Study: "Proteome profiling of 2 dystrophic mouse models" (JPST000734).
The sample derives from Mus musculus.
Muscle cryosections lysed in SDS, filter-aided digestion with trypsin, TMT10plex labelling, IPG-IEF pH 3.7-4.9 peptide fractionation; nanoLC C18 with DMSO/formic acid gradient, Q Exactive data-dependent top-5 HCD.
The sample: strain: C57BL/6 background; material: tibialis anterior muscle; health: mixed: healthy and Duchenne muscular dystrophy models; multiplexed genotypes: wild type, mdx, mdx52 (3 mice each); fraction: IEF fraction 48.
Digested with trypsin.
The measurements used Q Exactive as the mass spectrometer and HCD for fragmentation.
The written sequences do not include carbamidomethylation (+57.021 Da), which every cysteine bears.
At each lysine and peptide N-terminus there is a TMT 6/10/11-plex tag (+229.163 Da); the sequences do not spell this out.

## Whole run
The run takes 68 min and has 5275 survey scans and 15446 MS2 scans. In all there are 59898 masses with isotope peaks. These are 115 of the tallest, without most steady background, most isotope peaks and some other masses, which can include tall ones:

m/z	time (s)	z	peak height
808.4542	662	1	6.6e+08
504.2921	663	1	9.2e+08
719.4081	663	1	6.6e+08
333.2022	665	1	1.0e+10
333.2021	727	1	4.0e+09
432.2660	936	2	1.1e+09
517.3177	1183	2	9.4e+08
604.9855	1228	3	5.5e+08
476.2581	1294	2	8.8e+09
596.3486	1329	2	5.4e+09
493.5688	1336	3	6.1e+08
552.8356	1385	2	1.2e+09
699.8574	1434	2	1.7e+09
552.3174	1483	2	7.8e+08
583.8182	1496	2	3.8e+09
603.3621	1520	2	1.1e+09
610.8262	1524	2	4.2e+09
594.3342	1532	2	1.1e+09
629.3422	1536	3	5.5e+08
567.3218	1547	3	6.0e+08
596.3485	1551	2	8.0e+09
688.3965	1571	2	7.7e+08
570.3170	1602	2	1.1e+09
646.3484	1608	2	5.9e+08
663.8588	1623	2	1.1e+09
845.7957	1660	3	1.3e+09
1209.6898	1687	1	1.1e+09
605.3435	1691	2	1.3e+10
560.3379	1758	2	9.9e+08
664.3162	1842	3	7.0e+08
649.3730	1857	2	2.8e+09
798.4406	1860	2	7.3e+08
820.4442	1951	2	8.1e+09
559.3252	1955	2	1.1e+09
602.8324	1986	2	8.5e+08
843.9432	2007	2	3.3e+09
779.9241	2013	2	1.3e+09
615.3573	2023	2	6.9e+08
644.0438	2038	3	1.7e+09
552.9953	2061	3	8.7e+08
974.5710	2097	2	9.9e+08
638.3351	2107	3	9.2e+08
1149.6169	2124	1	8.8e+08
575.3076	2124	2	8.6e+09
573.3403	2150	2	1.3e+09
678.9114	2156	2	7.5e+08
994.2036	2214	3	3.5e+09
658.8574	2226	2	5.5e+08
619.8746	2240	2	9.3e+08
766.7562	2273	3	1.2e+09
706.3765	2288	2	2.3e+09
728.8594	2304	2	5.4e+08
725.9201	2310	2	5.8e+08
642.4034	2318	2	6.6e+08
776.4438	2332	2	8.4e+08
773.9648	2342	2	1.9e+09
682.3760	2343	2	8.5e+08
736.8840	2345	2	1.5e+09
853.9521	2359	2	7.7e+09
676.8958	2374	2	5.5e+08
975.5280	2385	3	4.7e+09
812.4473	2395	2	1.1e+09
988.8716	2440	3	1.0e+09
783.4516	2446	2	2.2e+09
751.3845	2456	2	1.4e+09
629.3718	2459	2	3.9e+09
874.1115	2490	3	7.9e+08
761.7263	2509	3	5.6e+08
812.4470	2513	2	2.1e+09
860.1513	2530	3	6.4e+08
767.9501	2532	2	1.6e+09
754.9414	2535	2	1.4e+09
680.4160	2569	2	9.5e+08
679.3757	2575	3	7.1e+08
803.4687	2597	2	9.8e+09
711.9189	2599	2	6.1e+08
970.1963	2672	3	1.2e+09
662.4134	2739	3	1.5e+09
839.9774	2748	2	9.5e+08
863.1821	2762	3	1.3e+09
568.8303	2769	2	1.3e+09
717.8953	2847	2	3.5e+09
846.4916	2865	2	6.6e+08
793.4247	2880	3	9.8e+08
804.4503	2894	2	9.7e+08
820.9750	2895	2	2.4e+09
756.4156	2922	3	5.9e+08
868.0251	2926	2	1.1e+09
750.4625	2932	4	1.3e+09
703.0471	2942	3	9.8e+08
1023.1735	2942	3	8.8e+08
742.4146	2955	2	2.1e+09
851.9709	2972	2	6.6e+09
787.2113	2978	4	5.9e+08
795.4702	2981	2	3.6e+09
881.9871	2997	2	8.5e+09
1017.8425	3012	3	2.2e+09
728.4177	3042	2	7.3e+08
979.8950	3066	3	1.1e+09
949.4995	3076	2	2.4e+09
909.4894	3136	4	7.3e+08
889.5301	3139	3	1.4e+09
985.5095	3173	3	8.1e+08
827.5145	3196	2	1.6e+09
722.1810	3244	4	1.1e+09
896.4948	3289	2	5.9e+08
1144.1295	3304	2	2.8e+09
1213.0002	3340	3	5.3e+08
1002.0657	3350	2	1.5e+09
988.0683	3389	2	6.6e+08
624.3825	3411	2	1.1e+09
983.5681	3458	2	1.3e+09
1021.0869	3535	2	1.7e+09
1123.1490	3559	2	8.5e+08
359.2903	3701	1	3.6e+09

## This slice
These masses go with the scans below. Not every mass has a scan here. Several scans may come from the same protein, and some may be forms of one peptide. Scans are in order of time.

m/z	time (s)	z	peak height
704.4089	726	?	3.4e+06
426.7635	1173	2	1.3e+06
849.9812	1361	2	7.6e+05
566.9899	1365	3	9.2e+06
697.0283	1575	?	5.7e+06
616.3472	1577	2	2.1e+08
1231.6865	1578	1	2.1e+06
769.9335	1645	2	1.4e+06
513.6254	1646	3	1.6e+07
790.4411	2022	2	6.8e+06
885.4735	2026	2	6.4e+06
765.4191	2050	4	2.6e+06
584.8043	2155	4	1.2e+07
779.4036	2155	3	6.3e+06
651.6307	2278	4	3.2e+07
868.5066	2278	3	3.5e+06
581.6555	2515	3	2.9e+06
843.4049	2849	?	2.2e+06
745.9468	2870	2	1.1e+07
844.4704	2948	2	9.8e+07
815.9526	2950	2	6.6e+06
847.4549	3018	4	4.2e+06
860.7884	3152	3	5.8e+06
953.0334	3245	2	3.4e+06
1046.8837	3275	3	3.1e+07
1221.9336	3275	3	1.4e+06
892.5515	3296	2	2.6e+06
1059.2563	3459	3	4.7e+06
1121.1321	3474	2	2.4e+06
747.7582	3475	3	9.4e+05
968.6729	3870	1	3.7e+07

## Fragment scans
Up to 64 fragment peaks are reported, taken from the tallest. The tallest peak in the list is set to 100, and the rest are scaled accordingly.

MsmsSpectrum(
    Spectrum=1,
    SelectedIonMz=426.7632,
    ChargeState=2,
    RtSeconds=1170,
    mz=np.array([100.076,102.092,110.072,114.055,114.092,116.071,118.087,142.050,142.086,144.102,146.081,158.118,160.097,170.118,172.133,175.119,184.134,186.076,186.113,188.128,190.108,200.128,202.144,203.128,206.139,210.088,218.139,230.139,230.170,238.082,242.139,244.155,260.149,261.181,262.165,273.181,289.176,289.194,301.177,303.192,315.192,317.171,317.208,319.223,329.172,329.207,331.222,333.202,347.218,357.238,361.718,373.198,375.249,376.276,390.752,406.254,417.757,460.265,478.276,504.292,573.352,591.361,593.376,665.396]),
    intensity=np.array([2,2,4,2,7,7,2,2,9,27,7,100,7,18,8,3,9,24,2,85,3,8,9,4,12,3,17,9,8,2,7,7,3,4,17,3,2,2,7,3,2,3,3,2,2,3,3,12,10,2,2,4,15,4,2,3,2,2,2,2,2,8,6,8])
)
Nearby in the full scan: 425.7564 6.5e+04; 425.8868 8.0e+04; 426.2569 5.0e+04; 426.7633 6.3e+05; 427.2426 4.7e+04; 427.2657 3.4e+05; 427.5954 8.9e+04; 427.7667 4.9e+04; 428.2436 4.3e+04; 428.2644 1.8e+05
Rank 1: not identified

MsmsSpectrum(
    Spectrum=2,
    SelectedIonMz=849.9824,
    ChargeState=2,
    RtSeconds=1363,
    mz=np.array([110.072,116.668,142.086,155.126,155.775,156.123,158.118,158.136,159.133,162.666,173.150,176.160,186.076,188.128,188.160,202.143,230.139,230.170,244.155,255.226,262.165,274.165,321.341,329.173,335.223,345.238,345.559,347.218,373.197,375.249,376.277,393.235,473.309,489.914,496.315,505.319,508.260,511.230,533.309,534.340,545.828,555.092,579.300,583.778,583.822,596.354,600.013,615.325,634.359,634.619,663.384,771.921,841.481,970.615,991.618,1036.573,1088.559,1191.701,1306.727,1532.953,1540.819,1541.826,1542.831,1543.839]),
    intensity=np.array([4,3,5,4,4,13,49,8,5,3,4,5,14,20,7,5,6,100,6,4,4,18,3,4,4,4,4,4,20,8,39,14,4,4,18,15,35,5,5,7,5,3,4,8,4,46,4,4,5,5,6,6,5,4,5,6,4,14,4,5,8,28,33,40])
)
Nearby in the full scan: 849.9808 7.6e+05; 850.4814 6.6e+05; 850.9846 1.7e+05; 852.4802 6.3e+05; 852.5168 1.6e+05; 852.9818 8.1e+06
Rank 1: YDAEKEEK [almost certain, 99%]
Annotated peaks: 376.277: y1, 505.319: y2, 634.359: y3, 991.618: y4, 496.315: y4²⁺, 1191.701: y6, 596.354: y6²⁺, 1306.727: y7, 393.235: b1, 508.260: b2, 579.300: b3, 533.309: b5²⁺, 230.170: cleaved tag

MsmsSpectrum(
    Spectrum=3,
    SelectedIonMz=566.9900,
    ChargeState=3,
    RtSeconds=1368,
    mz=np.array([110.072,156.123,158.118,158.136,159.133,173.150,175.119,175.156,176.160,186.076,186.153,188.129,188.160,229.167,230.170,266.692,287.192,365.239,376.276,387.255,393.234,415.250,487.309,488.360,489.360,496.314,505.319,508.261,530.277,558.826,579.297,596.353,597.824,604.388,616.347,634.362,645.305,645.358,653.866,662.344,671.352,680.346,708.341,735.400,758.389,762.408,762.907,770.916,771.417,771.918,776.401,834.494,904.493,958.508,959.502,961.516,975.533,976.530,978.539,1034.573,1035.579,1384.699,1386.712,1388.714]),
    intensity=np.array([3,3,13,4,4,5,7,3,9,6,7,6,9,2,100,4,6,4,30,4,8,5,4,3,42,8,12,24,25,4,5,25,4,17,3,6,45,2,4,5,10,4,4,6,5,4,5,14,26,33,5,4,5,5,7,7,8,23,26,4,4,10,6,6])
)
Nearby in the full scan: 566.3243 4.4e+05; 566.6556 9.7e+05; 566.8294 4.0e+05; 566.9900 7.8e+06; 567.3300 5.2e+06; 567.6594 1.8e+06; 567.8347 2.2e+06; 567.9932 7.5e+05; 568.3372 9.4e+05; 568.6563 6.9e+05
Same neutral mass as scan 2, in a different charge state and at about the same time. Shared peaks include that scan's b1, b2, b3, y1, y2, y3, y4²⁺ and y6²⁺.
Rank 1: YDAEKEEK [almost certain, 99%]
Annotated peaks: 376.276: y1, 505.319: y2, 634.362: y3, 496.314: y4²⁺, 596.353: y6²⁺, 653.866: y7²⁺, 393.234: b1, 508.261: b2, 579.297: b3, 708.341: b4, 597.824: b6²⁺, 662.344: b7²⁺, 487.309: y2-H2O, 616.347: y3-H2O, 645.358: y7-NH3²⁺, 365.239: a1, 680.346: a4, 230.170: cleaved tag

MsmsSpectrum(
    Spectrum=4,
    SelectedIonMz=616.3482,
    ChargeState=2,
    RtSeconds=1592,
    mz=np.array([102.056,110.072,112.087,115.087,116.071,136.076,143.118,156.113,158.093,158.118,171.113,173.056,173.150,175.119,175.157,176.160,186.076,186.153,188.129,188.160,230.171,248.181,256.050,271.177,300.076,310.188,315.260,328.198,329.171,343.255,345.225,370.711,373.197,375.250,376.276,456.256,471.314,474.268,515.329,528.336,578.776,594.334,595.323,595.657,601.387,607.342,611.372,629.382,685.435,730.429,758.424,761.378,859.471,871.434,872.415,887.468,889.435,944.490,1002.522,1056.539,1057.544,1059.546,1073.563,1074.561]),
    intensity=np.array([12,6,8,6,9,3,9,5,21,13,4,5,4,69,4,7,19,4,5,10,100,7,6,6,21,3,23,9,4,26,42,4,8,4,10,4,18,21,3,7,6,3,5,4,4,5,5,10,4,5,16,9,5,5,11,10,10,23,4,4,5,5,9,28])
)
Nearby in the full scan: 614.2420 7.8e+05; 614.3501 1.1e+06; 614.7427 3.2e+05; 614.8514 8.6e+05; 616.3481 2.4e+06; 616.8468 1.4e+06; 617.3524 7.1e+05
Rank 1: IQGTEEGIR [almost certain, 99%]
Annotated peaks: 175.119: y1, 345.225: y3, 474.268: y4, 761.378: y7, 889.435: y8, 343.255: b1, 471.314: b2, 528.336: b3, 629.382: b4, 758.424: b5, 887.468: b6, 944.490: b7, 158.093: y1-NH3, 271.177: y2-NH3, 328.198: y3-NH3, 456.256: y4-H2O, 871.434: y8-H2O, 872.415: y8-NH3, 611.372: b4-H2O, 315.260: a1, 601.387: a4, 730.429: a5, 859.471: a6, 607.342: precursor-H2O²⁺, 143.118: int(GI-CO), 171.113: int(GI), 102.056: imm. E, 112.087: imm. R-NH3, 230.171: cleaved tag

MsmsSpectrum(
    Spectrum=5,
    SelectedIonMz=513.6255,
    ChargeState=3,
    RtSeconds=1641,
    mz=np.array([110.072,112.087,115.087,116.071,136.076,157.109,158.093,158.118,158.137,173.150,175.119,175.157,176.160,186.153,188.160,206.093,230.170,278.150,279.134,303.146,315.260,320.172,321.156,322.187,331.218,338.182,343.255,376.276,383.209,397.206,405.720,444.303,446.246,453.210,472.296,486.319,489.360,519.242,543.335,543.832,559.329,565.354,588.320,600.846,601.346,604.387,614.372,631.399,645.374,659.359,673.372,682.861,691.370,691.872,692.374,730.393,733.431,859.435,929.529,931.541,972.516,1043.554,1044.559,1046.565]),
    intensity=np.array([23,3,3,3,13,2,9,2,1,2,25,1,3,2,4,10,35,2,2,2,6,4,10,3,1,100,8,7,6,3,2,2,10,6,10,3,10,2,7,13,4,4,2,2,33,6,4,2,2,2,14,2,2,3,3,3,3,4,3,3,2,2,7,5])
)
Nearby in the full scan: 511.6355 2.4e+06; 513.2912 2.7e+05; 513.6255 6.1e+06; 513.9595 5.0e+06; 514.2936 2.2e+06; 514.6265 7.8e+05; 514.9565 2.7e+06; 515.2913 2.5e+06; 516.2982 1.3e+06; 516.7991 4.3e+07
Rank 1: LEAAKDDYR [almost certain, 99%]
Annotated peaks: 175.119: y1, 338.182: y2, 453.210: y3, 343.255: b1, 472.296: b2, 543.335: b3, 614.372: b4, 486.319: b5²⁺, 543.832: b6²⁺, 601.346: b7²⁺, 157.109: y1-H2O, 158.093: y1-NH3, 320.172: y2-H2O, 321.156: y2-NH3, 315.260: a1, 444.303: a2, 588.320: int(KDD), 659.359: int(AKDD), 112.087: imm. R-NH3, 136.076: imm. Y, 230.170: cleaved tag

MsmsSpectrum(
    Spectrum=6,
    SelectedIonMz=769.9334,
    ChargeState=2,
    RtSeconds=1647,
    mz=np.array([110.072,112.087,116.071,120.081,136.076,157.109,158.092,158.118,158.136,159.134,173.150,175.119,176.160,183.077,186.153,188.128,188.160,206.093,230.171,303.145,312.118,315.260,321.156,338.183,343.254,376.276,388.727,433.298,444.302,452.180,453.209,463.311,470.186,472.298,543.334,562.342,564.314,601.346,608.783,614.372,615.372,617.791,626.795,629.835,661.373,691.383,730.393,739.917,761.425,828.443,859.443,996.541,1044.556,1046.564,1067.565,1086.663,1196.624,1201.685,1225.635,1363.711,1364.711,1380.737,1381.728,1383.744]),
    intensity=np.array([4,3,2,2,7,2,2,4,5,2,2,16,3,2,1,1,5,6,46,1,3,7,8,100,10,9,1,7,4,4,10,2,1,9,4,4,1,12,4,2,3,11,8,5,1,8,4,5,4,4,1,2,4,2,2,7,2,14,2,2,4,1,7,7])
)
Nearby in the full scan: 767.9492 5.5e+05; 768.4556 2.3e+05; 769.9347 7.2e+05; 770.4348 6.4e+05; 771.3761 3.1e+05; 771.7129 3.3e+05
The same neutral mass as scan 5, at another charge and at about the same time. Shared peaks include scan 5's b1, b2, b3, b4, b7²⁺, y1, y2 and y3.
Rank 1: LEAAKDDYR [almost certain, 99%]
Annotated peaks: 175.119: y1, 338.183: y2, 453.209: y3, 996.541: y6, 1067.565: y7, 343.254: b1, 472.298: b2, 543.334: b3, 614.372: b4, 1086.663: b6, 1201.685: b7, 601.346: b7²⁺, 157.109: y1-H2O, 158.092: y1-NH3, 321.156: y2-NH3, 315.260: a1, 444.302: a2, 761.425: precursor-NH3²⁺, 112.087: imm. R-NH3, 136.076: imm. Y, 230.171: cleaved tag

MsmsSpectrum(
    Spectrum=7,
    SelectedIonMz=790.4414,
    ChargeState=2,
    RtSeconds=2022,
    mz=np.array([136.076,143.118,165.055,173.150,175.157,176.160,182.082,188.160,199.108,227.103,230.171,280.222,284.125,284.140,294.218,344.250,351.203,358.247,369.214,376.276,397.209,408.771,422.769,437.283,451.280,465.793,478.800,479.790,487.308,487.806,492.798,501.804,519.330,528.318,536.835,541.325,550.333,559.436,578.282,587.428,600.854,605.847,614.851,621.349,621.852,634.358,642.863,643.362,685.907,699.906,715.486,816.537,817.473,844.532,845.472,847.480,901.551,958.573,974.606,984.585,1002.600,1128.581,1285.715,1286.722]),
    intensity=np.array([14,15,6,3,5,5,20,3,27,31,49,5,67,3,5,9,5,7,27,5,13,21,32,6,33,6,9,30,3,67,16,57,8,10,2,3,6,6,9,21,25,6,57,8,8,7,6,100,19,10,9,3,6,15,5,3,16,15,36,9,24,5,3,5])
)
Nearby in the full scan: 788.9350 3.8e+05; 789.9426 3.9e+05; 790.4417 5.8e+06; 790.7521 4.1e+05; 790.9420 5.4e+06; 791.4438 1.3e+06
Rank 1: KQEGTPEGLY [almost certain, 99%]
Annotated peaks: 182.082: y1, 578.282: y5, 587.428: b1, 715.486: b2, 844.532: b3, 901.551: b4, 1002.600: b5, 501.804: b5²⁺, 550.333: b6²⁺, 614.851: b7²⁺, 1285.715: b8, 643.362: b8²⁺, 699.906: b9²⁺, 984.585: b5-H2O, 492.798: b5-H2O²⁺, 541.325: b6-H2O²⁺, 605.847: b7-H2O²⁺, 634.358: b8-H2O²⁺, 559.436: a1, 816.537: a3, 974.606: a5, 284.125: int(PEG), 397.209: int(PEGL), 136.076: imm. Y, 230.171: cleaved tag

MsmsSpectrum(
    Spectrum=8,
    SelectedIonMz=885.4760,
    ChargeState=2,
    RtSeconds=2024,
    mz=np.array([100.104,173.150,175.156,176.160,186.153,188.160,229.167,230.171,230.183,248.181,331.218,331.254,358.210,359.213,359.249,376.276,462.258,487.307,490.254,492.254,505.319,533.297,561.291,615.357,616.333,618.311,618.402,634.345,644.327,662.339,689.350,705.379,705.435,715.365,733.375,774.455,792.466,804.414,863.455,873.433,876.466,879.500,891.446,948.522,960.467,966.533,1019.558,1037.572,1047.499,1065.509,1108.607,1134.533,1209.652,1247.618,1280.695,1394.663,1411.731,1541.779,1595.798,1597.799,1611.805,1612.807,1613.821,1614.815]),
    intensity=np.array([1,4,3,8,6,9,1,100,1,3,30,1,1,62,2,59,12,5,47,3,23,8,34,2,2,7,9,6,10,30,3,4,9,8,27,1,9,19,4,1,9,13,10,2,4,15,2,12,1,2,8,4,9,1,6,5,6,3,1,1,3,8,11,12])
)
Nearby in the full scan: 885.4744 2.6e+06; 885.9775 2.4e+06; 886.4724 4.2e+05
Rank 1: EMATAASSSSLEK [almost certain, 99%]
Annotated peaks: 376.276: y1, 505.319: y2, 618.402: y3, 705.435: y4, 792.466: y5, 879.500: y6, 966.533: y7, 1037.572: y8, 1108.607: y9, 1209.652: y10, 1280.695: y11, 1411.731: y12, 359.213: b1, 490.254: b2, 561.291: b3, 662.339: b4, 733.375: b5, 804.414: b6, 891.446: b7, 1065.509: b9, 1394.663: b12, 359.249: y1-NH3, 487.307: y2-H2O, 774.455: y5-H2O, 948.522: y7-H2O, 1019.558: y8-H2O, 644.327: b4-H2O, 715.365: b5-H2O, 873.433: b7-H2O, 960.467: b8-H2O, 1047.499: b9-H2O, 1134.533: b10-H2O, 1247.618: b11-H2O, 331.218: a1, 462.258: a2, 533.297: a3, 634.345: a4, 705.379: a5, 863.455: a7, 876.466: precursor-H2O²⁺, 230.171: cleaved tag

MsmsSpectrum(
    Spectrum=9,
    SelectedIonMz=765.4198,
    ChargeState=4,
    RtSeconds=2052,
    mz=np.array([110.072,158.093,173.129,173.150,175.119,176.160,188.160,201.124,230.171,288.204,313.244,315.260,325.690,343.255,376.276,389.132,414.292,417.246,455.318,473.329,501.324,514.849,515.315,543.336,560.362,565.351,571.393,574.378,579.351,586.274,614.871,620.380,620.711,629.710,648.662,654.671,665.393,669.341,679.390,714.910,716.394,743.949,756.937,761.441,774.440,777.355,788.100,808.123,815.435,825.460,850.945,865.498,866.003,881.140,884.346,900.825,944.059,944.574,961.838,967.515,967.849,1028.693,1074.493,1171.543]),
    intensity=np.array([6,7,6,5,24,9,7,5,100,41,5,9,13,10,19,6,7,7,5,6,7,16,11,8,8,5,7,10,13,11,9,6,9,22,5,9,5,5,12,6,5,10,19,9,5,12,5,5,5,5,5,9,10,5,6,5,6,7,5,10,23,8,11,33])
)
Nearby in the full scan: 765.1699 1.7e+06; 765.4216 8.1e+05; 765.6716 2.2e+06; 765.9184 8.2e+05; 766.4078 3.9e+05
Rank 1: LAEKEQAEATKPPAEACEELR at M+1 [almost certain, 99%]
Annotated peaks: 175.119: y1, 288.204: y2, 417.246: y3, 777.355: y6, 1074.493: y9, 1171.543: y10, 586.274: y10²⁺, 815.435: y12²⁺, 850.945: y13²⁺, 343.255: b1, 414.292: b2, 543.336: b3, 579.351: b6²⁺, 614.871: b7²⁺, 679.390: b8²⁺, 714.910: b9²⁺, 944.059: b11²⁺, 629.710: b11³⁺, 881.140: b18³⁺, 158.093: y1-NH3, 315.260: a1, 230.171: cleaved tag

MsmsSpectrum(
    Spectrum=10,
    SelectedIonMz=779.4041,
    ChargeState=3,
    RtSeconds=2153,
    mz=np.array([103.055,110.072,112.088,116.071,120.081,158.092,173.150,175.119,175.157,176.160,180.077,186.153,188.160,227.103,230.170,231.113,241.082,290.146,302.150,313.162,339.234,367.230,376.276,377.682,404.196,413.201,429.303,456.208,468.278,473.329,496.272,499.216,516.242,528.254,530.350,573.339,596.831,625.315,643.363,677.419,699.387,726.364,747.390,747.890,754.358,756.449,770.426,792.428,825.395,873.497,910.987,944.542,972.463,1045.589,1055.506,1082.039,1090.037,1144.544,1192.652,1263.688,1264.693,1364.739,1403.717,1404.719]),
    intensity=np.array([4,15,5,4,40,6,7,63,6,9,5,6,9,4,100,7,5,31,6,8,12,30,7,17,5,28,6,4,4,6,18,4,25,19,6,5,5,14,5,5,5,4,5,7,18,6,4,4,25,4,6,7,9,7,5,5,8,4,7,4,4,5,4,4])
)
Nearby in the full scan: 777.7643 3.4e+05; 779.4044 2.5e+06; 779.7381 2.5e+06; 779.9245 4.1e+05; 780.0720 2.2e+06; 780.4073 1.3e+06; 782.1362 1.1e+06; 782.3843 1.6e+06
Rank 1: HEEEAFTAFTAKPEDR [almost certain, 99%]
Annotated peaks: 175.119: y1, 290.146: y2, 516.242: y4, 873.497: y5, 944.542: y6, 1045.589: y7, 1192.652: y8, 596.831: y8²⁺, 1263.688: y9, 1364.739: y10, 367.230: b1, 496.272: b2, 625.315: b3, 313.162: b3²⁺, 754.358: b4, 377.682: b4²⁺, 825.395: b5, 413.201: b5²⁺, 972.463: b6, 1144.544: b8, 910.987: b12²⁺, 158.092: y1-NH3, 499.216: y4-NH3, 747.890: y11-NH3²⁺, 404.196: b5-H2O²⁺, 1055.506: b7-H2O, 528.254: b7-H2O²⁺, 339.234: a1, 468.278: a2, 726.364: a4, 227.103: int(PE), 429.303: int(AK), 530.350: int(TAK), 677.419: int(FTAK), 699.387: int(KPED), 110.072: imm. H, 112.088: imm. R-NH3, 120.081: imm. F, 230.170: cleaved tag, 1264.693: y9 13C

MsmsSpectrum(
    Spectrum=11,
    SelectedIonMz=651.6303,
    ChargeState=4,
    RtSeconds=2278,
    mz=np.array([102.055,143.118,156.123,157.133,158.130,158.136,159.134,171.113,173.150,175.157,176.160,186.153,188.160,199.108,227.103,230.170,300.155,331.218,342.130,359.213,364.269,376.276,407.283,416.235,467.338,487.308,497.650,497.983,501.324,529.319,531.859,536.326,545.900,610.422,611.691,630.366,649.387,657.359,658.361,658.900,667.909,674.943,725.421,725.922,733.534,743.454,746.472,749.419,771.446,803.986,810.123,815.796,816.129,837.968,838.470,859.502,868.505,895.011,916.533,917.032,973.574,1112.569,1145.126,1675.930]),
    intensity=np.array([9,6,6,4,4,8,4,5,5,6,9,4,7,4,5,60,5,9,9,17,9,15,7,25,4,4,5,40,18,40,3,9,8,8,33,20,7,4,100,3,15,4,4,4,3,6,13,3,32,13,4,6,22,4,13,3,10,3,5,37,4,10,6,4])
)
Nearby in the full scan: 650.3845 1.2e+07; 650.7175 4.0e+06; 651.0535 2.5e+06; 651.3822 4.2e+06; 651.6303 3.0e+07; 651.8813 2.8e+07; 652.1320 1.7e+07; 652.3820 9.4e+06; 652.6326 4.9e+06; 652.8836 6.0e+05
Rank 1: EGLELPEDE(+14.02)EEKKK [more likely than not, 80%]; EGLELPEDEE(+14.02)EKKK [less likely, 5%]
Annotated peaks (best match): 376.276: y1, 733.534: y2, 545.900: y3²⁺, 364.269: y3³⁺, 610.422: y4²⁺, 407.283: y4³⁺, 674.943: y5²⁺, 746.472: y6²⁺, 497.983: y6³⁺, 803.986: y7²⁺, 536.326: y7³⁺, 917.032: y9²⁺, 611.691: y9³⁺, 973.574: y10²⁺, 649.387: y10³⁺, 359.213: b1, 416.235: b2, 529.319: b3, 658.361: b4, 771.446: b5, 868.505: b6, 1112.569: b8, 859.502: y8-H2O²⁺, 331.218: a1, 501.324: a3, 630.366: a4, 743.454: a5, 143.118: int(GL-CO), 171.113: int(GL), 199.108: int(PE-CO), 227.103: int(PE), 300.155: int(GLE), 342.130: int(PED), 487.308: int(EK), 102.055: imm. E, 230.170: cleaved tag

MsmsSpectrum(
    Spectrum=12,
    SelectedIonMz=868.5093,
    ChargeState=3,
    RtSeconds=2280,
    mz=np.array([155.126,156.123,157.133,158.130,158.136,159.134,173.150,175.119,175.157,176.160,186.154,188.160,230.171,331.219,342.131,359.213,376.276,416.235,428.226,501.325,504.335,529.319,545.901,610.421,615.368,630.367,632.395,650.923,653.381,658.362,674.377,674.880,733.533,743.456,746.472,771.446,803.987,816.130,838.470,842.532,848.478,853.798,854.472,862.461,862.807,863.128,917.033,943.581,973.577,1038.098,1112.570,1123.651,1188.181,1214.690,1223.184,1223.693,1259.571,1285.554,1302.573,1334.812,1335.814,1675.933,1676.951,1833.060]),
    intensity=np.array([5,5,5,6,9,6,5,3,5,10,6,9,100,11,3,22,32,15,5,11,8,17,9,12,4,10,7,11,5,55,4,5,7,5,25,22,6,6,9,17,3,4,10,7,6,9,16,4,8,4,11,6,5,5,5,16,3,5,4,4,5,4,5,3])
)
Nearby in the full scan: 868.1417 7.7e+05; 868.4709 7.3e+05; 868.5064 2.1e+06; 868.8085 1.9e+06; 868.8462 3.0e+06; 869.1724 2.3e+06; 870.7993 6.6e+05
Rank 1: EGLELPEDE(+14.02)EEKKK [about even, 45%]; EGLELPEDEE(+14.02)EKKK [about even, 40%]; something else [less likely, 15%]
Annotated peaks (best match): 376.276: y1, 733.533: y2, 545.901: y3²⁺, 610.421: y4²⁺, 746.472: y6²⁺, 803.987: y7²⁺, 1833.060: y9, 917.033: y9²⁺, 973.577: y10²⁺, 1038.098: y11²⁺, 359.213: b1, 416.235: b2, 529.319: b3, 658.362: b4, 771.446: b5, 1112.570: b8, 331.219: a1, 501.325: a3, 630.367: a4, 743.456: a5, 342.131: int(PED), 230.171: cleaved tag

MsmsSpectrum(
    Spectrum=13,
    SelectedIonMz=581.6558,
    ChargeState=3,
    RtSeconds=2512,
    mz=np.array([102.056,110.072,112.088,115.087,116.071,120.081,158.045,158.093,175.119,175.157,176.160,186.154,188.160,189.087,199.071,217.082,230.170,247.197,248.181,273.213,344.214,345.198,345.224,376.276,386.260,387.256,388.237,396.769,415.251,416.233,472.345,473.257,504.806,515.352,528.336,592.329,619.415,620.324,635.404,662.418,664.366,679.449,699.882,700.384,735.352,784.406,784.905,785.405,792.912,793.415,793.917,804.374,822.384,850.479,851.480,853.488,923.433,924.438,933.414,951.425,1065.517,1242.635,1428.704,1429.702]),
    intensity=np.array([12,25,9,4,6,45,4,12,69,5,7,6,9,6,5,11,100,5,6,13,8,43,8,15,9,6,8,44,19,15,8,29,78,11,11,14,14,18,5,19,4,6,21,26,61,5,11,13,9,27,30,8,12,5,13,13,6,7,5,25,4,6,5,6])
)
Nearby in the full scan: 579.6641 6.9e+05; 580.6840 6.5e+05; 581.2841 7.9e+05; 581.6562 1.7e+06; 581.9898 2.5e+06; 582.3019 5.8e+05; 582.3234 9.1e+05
Rank 1: DAGFDSEIFKR [almost certain, 99%]
Annotated peaks: 175.119: y1, 679.449: y3, 396.769: y4²⁺, 504.806: y6²⁺, 664.366: y9²⁺, 699.882: y10²⁺, 345.198: b1, 416.233: b2, 473.257: b3, 620.324: b4, 735.352: b5, 822.384: b6, 951.425: b7, 158.093: y1-NH3, 515.352: y2-NH3, 662.418: y3-NH3, 804.374: b6-H2O, 933.414: b7-H2O, 388.237: a2, 592.329: a4, 923.433: a7, 189.087: int(SE-CO), 199.071: int(SE-H2O), 217.082: int(SE), 102.056: imm. E, 112.088: imm. R-NH3, 120.081: imm. F, 230.170: cleaved tag, 700.384: y10²⁺ 13C, 924.438: a7 13C

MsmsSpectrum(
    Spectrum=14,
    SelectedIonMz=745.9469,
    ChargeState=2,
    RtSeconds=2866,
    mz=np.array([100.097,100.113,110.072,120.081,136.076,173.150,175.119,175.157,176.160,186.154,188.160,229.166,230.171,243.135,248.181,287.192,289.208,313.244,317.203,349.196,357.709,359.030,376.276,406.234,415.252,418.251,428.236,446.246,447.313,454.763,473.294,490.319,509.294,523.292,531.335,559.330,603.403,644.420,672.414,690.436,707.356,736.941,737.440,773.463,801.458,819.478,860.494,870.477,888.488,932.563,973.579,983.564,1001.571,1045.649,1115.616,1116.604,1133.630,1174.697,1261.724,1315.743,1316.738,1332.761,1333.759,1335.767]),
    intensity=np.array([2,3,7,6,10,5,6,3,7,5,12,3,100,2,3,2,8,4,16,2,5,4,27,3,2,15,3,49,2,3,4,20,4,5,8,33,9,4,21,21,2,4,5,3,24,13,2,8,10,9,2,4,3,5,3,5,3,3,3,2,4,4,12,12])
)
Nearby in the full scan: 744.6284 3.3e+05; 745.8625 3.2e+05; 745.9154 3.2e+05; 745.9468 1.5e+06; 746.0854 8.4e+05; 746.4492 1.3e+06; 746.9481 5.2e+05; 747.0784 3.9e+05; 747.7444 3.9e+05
Rank 1: SELLESLNK [almost certain, 99%]
Annotated peaks: 376.276: y1, 490.319: y2, 603.403: y3, 690.436: y4, 819.478: y5, 932.563: y6, 1045.649: y7, 1174.697: y8, 317.203: b1, 446.246: b2, 559.330: b3, 672.414: b4, 801.458: b5, 888.488: b6, 1001.571: b7, 1115.616: b8, 473.294: y2-NH3, 428.236: b2-H2O, 870.477: b6-H2O, 983.564: b7-H2O, 289.208: a1, 418.251: a2, 531.335: a3, 644.420: a4, 773.463: a5, 860.494: a6, 973.579: a7, 736.941: precursor-H2O²⁺, 243.135: int(EL), 230.171: cleaved tag, 737.440: precursor-H2O²⁺ 13C

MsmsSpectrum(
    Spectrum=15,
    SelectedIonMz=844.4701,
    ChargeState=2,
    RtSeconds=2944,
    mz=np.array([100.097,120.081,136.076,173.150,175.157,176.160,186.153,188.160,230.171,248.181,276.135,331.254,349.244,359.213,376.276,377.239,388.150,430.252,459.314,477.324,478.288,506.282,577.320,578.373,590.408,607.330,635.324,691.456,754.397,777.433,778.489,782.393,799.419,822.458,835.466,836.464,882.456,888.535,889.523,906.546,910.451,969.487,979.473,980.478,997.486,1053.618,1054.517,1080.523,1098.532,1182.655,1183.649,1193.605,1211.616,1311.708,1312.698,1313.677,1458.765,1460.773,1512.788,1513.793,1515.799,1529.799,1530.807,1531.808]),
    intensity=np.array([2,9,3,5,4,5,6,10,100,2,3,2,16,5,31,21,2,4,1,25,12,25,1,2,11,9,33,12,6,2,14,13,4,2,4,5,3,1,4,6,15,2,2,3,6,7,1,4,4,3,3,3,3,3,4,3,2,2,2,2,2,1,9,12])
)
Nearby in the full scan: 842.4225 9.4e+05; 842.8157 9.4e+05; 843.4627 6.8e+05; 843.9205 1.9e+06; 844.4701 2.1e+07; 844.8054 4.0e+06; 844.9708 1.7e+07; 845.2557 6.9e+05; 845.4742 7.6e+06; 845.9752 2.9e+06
Rank 1: FEEFQSTLTK [almost certain, 99%]
Annotated peaks: 376.276: y1, 477.324: y2, 590.408: y3, 691.456: y4, 778.489: y5, 906.546: y6, 1053.618: y7, 1182.655: y8, 1311.708: y9, 377.239: b1, 506.282: b2, 635.324: b3, 782.393: b4, 910.451: b5, 997.486: b6, 1098.532: b7, 1211.616: b8, 459.314: y2-H2O, 888.535: y6-H2O, 889.523: y6-NH3, 979.473: b6-H2O, 1080.523: b7-H2O, 1193.605: b8-H2O, 349.244: a1, 478.288: a2, 607.330: a3, 754.397: a4, 882.456: a5, 969.487: a6, 835.466: precursor-H2O²⁺, 276.135: int(FQ), 120.081: imm. F, 230.171: cleaved tag, 1183.649: y8 13C

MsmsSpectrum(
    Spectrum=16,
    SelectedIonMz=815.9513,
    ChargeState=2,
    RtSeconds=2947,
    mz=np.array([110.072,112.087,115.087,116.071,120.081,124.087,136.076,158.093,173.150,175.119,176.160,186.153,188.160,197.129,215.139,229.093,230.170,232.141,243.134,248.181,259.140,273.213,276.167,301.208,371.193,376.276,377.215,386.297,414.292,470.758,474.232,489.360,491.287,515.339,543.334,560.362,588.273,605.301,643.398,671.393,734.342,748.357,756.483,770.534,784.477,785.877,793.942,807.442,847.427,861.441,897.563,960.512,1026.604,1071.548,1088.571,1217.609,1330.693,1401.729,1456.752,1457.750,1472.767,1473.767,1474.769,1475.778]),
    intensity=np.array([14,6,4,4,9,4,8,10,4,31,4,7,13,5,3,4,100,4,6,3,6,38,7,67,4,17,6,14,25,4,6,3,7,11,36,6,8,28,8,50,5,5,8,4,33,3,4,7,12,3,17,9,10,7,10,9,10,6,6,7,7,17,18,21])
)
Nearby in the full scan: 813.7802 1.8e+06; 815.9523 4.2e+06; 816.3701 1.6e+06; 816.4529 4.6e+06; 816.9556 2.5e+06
Rank 1: ALEQLLENNTTR [almost certain, 99%]
Annotated peaks: 175.119: y1, 276.167: y2, 377.215: y3, 605.301: y5, 734.342: y6, 847.427: y7, 960.512: y8, 1088.571: y9, 1217.609: y10, 1330.693: y11, 301.208: b1, 414.292: b2, 543.334: b3, 671.393: b4, 784.477: b5, 897.563: b6, 1026.604: b7, 158.093: y1-NH3, 259.140: y2-NH3, 474.232: y4-NH3, 588.273: y5-NH3, 1071.548: y9-NH3, 273.213: a1, 386.297: a2, 515.339: a3, 643.398: a4, 756.483: a5, 807.442: precursor-NH3²⁺, 215.139: int(LE-CO), 229.093: int(NN), 243.134: int(LE), 371.193: int(LEQ), 112.087: imm. R-NH3, 230.170: cleaved tag

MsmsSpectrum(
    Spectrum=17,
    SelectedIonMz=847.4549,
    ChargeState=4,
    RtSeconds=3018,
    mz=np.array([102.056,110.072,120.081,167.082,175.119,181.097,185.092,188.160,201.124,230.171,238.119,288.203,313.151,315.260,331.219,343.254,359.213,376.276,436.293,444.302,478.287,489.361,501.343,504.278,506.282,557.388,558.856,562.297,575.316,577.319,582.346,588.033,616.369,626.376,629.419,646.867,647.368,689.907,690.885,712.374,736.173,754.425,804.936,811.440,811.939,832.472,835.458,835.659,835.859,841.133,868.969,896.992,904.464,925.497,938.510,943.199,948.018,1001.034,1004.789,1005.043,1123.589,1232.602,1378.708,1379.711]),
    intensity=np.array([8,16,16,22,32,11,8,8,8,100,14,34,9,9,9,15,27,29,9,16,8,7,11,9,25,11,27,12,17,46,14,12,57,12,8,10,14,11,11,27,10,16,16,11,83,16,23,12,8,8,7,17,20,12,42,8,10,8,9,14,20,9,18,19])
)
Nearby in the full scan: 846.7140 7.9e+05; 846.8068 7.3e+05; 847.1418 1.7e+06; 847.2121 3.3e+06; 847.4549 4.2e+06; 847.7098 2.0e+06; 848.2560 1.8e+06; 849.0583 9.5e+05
Rank 1: ITISKN(+0.98)DFEDAVTIPSAPTNVHASEIR at M+2 [highly likely, 90%]
Annotated peaks: 175.119: y1, 288.203: y2, 504.278: y4, 575.316: y5, 712.374: y6, 811.440: y7, 1123.589: y10, 562.297: y10²⁺, 1378.708: y13, 343.254: b1, 444.302: b2, 557.388: b3, 501.343: b5²⁺, 558.856: b6²⁺, 616.369: b7²⁺, 689.907: b8²⁺, 754.425: b9²⁺, 811.939: b10²⁺, 896.992: b12²⁺, 938.510: b13-H2O²⁺, 315.260: a1, 167.082: int(PS-H2O), 185.092: int(PS), 201.124: int(IS), 313.151: int(PTN), 102.056: imm. E, 110.072: imm. H, 120.081: imm. F, 230.171: cleaved tag, 1379.711: y13 13C

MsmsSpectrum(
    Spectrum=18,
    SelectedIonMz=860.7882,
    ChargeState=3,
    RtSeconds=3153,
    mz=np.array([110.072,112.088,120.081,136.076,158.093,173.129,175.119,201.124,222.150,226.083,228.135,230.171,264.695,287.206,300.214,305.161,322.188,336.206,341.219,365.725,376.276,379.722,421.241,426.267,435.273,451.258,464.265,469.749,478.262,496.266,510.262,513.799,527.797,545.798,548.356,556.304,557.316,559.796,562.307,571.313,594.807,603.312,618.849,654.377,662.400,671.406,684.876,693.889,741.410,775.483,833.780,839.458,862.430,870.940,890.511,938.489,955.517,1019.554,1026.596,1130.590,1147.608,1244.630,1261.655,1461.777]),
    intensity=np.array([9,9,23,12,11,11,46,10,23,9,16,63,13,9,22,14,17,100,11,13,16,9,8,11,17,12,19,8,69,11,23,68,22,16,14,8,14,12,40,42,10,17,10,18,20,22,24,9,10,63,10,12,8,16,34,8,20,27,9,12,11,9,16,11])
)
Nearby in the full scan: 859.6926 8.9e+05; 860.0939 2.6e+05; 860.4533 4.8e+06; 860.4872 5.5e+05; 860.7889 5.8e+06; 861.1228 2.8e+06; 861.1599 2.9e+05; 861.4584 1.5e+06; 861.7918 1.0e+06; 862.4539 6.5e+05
Rank 1: GRLDSM(+15.99)NVSLNQEDLNLLFR at M+1 [almost certain, 99%]
Annotated peaks: 175.119: y1, 322.188: y2, 435.273: y3, 548.356: y4, 662.400: y5, 775.483: y6, 890.511: y7, 1019.554: y8, 1147.608: y9, 1261.655: y10, 1461.777: y12, 222.150: b2²⁺, 671.406: b4, 336.206: b4²⁺, 379.722: b5²⁺, 510.262: b7²⁺, 559.796: b8²⁺, 603.312: b9²⁺, 158.093: y1-NH3, 305.161: y2-NH3, 1130.590: y9-NH3, 1244.630: y10-NH3, 426.267: b2-NH3, 654.377: b4-NH3, 741.410: b5-NH3, 955.517: b7-CH4SO, 173.129: int(SL-CO), 201.124: int(SL), 228.135: int(LN), 341.219: int(LNL), 112.088: imm. R-NH3, 120.081: imm. F, 230.171: cleaved tag

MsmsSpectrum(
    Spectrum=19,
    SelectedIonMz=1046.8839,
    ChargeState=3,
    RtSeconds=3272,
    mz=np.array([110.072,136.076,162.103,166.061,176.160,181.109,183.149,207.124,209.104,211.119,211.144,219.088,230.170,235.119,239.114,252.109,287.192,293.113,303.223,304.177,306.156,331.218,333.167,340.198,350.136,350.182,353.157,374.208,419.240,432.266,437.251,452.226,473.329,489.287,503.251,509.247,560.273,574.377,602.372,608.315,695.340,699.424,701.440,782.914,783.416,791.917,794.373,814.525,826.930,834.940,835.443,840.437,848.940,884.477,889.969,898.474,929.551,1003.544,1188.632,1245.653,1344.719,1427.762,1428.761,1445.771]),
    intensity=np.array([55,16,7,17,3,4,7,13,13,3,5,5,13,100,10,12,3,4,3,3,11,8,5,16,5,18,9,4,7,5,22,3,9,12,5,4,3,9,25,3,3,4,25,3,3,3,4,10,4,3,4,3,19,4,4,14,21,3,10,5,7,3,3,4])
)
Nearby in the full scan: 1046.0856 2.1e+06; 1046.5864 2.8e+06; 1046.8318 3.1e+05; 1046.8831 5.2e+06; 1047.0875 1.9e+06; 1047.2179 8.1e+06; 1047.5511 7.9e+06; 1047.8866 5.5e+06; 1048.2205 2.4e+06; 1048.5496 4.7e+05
Rank 1: TTGIVLDSGDGVTHNVPIYEGYALPHAI [almost certain, 99%]
Annotated peaks: 340.198: y3, 437.251: y4, 331.218: b1, 432.266: b2, 489.287: b3, 602.372: b4, 701.440: b5, 814.525: b6, 929.551: b7, 1188.632: b10, 1245.653: b11, 1344.719: b12, 1445.771: b13, 791.917: b14²⁺, 848.940: b15²⁺, 898.474: b16²⁺, 1003.544: b18²⁺, 419.240: y4-H2O, 1427.762: b13-H2O, 782.914: b14-H2O²⁺, 303.223: a1, 574.377: a4, 181.109: int(HA-CO), 183.149: int(PI-CO), 207.124: int(PH-CO), 209.104: int(HA), 211.119: int(TH-CO), 211.144: int(PI), 235.119: int(PH), 239.114: int(TH), 252.109: int(HN), 293.113: int(YE), 306.156: int(PHA), 350.136: int(YEG), 353.157: int(THN), 374.208: int(PIY), 452.226: int(VTHN), 503.251: int(PIYE), 560.273: int(PIYEG), 110.072: imm. H, 136.076: imm. Y, 230.170: cleaved tag, 783.416: b14-H2O²⁺ 13C, 1428.761: b13-H2O 13C

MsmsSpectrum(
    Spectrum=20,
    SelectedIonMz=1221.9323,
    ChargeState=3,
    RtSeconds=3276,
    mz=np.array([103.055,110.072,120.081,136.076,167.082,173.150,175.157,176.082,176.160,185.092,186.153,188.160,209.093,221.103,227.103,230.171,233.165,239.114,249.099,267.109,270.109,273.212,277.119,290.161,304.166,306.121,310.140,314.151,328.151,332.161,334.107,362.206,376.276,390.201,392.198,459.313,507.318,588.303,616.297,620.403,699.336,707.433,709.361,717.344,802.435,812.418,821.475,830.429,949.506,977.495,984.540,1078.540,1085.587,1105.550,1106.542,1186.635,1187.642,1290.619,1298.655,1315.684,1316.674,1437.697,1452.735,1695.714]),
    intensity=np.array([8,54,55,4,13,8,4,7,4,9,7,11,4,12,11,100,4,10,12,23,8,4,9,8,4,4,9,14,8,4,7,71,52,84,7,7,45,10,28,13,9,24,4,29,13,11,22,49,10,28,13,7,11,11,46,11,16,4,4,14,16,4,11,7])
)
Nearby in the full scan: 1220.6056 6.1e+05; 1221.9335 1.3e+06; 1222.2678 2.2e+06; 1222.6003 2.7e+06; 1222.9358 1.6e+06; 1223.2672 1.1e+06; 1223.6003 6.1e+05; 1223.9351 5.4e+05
Rank 1: CPETLFQ(+0.98)PSFIGM(+15.99)ESAGIHETTYNSIMK [almost certain, 98%]
Annotated peaks: 376.276: y1, 507.318: y2, 620.403: y3, 707.433: y4, 821.475: y5, 984.540: y6, 1085.587: y7, 1186.635: y8, 1315.684: y9, 1452.735: y10, 390.201: b1, 616.297: b3, 717.344: b4, 830.429: b5, 977.495: b6, 1106.542: b7, 1290.619: b9, 1437.697: b10, 1298.655: y9-NH3, 699.336: b4-H2O, 812.418: b5-H2O, 362.206: a1, 588.303: a3, 802.435: a5, 949.506: a6, 1078.540: a7, 167.082: int(PS-H2O), 185.092: int(PS), 209.093: int(PE-H2O), 227.103: int(PE), 239.114: int(HE-CO), 249.099: int(HE-H2O), 267.109: int(HE), 277.119: int(FQ(+0.98)), 310.140: int(PET-H2O), 314.151: int(PSF-H2O), 328.151: int(PET), 332.161: int(PSF), 334.107: int(GM(+15.99)E), 110.072: imm. H, 120.081: imm. F, 136.076: imm. Y, 230.171: cleaved tag, 1187.642: y8 13C

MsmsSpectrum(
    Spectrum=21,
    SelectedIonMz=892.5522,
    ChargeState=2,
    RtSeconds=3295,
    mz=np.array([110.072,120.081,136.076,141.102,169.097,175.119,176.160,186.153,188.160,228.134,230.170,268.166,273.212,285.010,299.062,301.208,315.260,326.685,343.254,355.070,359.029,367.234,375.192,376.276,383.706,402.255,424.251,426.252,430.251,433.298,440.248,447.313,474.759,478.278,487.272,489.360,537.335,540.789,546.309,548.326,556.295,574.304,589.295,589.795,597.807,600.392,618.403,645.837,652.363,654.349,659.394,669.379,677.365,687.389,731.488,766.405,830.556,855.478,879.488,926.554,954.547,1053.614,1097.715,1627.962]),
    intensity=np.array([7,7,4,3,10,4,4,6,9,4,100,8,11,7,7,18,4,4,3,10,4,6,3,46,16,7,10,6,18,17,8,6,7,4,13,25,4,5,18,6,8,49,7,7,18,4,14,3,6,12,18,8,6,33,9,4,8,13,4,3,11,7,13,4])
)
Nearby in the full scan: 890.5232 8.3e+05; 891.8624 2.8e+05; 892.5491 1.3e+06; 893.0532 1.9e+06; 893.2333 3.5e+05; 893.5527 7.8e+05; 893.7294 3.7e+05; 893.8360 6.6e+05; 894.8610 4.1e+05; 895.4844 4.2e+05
Rank 1: AEGSLPAVVIEIK [almost certain, 99%]
Annotated peaks: 376.276: y1, 489.360: y2, 618.403: y3, 731.488: y4, 830.556: y5, 1097.715: y8, 301.208: b1, 430.251: b2, 487.272: b3, 574.304: b4, 687.389: b5, 855.478: b7, 954.547: b8, 1053.614: b9, 600.392: y3-H2O, 556.295: b4-H2O, 669.379: b5-H2O, 273.212: a1, 402.255: a2, 546.309: a4, 659.394: a5, 926.554: a8, 141.102: int(PA-CO), 169.097: int(PA), 268.166: int(PAV), 367.234: int(PAVV), 230.170: cleaved tag

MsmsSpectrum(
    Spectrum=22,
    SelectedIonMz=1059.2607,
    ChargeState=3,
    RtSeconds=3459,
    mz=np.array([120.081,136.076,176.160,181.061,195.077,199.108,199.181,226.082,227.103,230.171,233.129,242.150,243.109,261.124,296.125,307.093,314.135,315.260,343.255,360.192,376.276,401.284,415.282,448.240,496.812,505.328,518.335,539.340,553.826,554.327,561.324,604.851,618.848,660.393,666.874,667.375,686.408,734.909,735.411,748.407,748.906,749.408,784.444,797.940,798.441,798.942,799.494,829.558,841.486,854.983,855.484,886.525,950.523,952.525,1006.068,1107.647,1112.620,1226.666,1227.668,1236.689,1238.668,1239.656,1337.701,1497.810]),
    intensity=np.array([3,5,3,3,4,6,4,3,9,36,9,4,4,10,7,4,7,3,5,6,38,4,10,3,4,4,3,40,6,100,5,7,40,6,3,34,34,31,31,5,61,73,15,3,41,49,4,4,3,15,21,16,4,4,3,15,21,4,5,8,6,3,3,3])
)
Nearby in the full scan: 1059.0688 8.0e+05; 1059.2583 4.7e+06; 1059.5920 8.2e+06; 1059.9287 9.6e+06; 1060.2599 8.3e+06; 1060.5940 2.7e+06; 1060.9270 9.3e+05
Rank 1: LKEYDEPYVLLQNPESLFYK [almost certain, 99%]
Annotated peaks: 376.276: y1, 539.340: y2, 686.408: y3, 799.494: y4, 886.525: y5, 1112.620: y7, 1226.666: y8, 343.255: b1, 829.558: b3, 415.282: b3²⁺, 496.812: b4²⁺, 1107.647: b5, 554.327: b5²⁺, 1236.689: b6, 618.848: b6²⁺, 667.375: b7²⁺, 748.906: b8²⁺, 798.441: b9²⁺, 854.983: b10²⁺, 1337.701: y9-NH3, 315.260: a1, 199.108: int(EP-CO), 227.103: int(EP), 233.129: int(PY-CO), 242.150: int(LQ), 243.109: int(QN), 261.124: int(PY), 296.125: int(PES-H2O), 314.135: int(PES), 360.192: int(PYV), 120.081: imm. F, 136.076: imm. Y, 230.171: cleaved tag, 749.408: b8²⁺ 13C, 798.942: b9²⁺ 13C, 855.484: b10²⁺ 13C, 1227.668: y8 13C

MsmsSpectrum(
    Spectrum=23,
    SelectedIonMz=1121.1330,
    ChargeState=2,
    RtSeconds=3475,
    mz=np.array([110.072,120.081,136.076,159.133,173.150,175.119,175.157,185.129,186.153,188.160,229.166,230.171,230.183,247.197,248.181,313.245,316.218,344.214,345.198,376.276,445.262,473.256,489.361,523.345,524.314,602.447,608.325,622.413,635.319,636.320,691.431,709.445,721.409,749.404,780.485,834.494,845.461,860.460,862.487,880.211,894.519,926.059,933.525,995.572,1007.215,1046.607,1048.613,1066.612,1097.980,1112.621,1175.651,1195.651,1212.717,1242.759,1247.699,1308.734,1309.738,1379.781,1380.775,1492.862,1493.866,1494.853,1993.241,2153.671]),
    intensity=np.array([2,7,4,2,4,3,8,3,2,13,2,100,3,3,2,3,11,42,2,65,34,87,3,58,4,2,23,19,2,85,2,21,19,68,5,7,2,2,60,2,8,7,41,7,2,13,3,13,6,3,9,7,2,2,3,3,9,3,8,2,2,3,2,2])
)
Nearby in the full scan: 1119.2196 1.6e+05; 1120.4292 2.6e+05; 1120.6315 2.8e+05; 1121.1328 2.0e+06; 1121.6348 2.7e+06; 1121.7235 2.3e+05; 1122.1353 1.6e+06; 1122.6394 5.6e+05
Rank 1: NEYLLALEATNASVFK [almost certain, 99%]
Annotated peaks: 376.276: y1, 523.345: y2, 622.413: y3, 709.445: y4, 780.485: y5, 894.519: y6, 995.572: y7, 1066.612: y8, 1195.651: y9, 1308.734: y10, 1379.781: y11, 1492.862: y12, 344.214: b1, 473.256: b2, 636.320: b3, 749.404: b4, 862.487: b5, 933.525: b6, 1046.607: b7, 1175.651: b8, 691.431: y4-H2O, 845.461: b5-NH3, 316.218: a1, 445.262: a2, 608.325: a3, 721.409: a4, 834.494: a5, 1112.621: precursor-NH3²⁺, 185.129: int(LA), 120.081: imm. F, 136.076: imm. Y, 230.171: cleaved tag, 1493.866: y12 13C

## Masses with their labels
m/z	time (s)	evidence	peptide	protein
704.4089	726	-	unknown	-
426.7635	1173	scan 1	unknown	-
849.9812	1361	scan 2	YDAEKEEK	Vps13c
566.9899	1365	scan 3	YDAEKEEK	Vps13c
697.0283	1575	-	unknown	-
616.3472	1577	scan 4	IQGTEEGIR	Myom3
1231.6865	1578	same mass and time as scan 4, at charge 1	IQGTEEGIR	Myom3
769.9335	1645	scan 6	LEAAKDDYR	Hook3 (or a close relative)
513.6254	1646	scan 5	LEAAKDDYR	Hook3 (or a close relative)
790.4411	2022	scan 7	KQEGTPEGLY	Psmc1
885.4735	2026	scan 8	EMATAASSSSLEK	Acta1 (or a close relative)
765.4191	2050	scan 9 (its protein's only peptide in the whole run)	LAEKEQAEATKPPAEACEELR at M+1	Rai14 (rests on one peptide)
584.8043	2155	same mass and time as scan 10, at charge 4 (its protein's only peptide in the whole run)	HEEEAFTAFTAKPEDR	Mrps34 (rests on one peptide)
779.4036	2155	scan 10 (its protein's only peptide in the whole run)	HEEEAFTAFTAKPEDR	Mrps34 (rests on one peptide)
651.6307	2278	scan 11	EGLELPEDE(+14.02)EEKKK (site uncertain)	Hsp90ab1 (or a close relative)
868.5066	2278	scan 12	EGLELPEDE(+14.02)EEKKK (site uncertain)	Hsp90ab1 (or a close relative)
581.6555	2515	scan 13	DAGFDSEIFKR	Myom3
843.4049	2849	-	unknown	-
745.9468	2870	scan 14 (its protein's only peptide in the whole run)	SELLESLNK	Pzp (rests on one peptide)
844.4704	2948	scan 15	FEEFQSTLTK	Txlnb
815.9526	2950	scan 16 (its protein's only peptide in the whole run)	ALEQLLENNTTR	Zfyve1 (rests on one peptide)
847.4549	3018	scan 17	ITISKN(+0.98)DFEDAVTIPSAPTNVHASEIR at M+2	Myom3
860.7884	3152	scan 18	GRLDSM(+15.99)NVSLNQEDLNLLFR at M+1	Vps13c
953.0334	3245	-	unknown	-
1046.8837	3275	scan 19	TTGIVLDSGDGVTHNVPIYEGYALPHAI	Acta1 (or a close relative)
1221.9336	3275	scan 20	CPETLFQ(+0.98)PSFIGM(+15.99)ESAGIHETTYNSIMK	Acta1 (or a close relative)
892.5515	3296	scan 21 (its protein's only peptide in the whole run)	AEGSLPAVVIEIK	Slc30a1 (rests on one peptide)
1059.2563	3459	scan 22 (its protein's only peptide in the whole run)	LKEYDEPYVLLQNPESLFYK	Abcc4 (rests on one peptide)
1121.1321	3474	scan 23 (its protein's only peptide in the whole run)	NEYLLALEATNASVFK	Srgap2 (rests on one peptide)
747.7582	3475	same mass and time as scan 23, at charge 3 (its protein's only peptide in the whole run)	NEYLLALEATNASVFK	Srgap2 (rests on one peptide)
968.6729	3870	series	likely an ethoxylated polymer, in a series 44.026 Da apart in neutral mass	-

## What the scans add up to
- Scans 2, 3 and 18: 2 peptides of Intermembrane lipid transfer protein VPS13C (Vps13c, Q8BX70). These scans cover residues 98-105 and 1344-1363 of its 3748 residues.
- Scans 4, 13 and 17: 3 peptides of Myomesin-3 (Myom3, A2ABU4). These scans cover residues 254-264, 488-514 and 1231-1239 of its 1439 residues.
- Scans 8, 19 and 20: 3 peptides of Actin, alpha skeletal muscle (Acta1, P68134). These scans cover residues 150-177, 228-240 and 259-286 of its 377 residues. Each could also come from a close relative.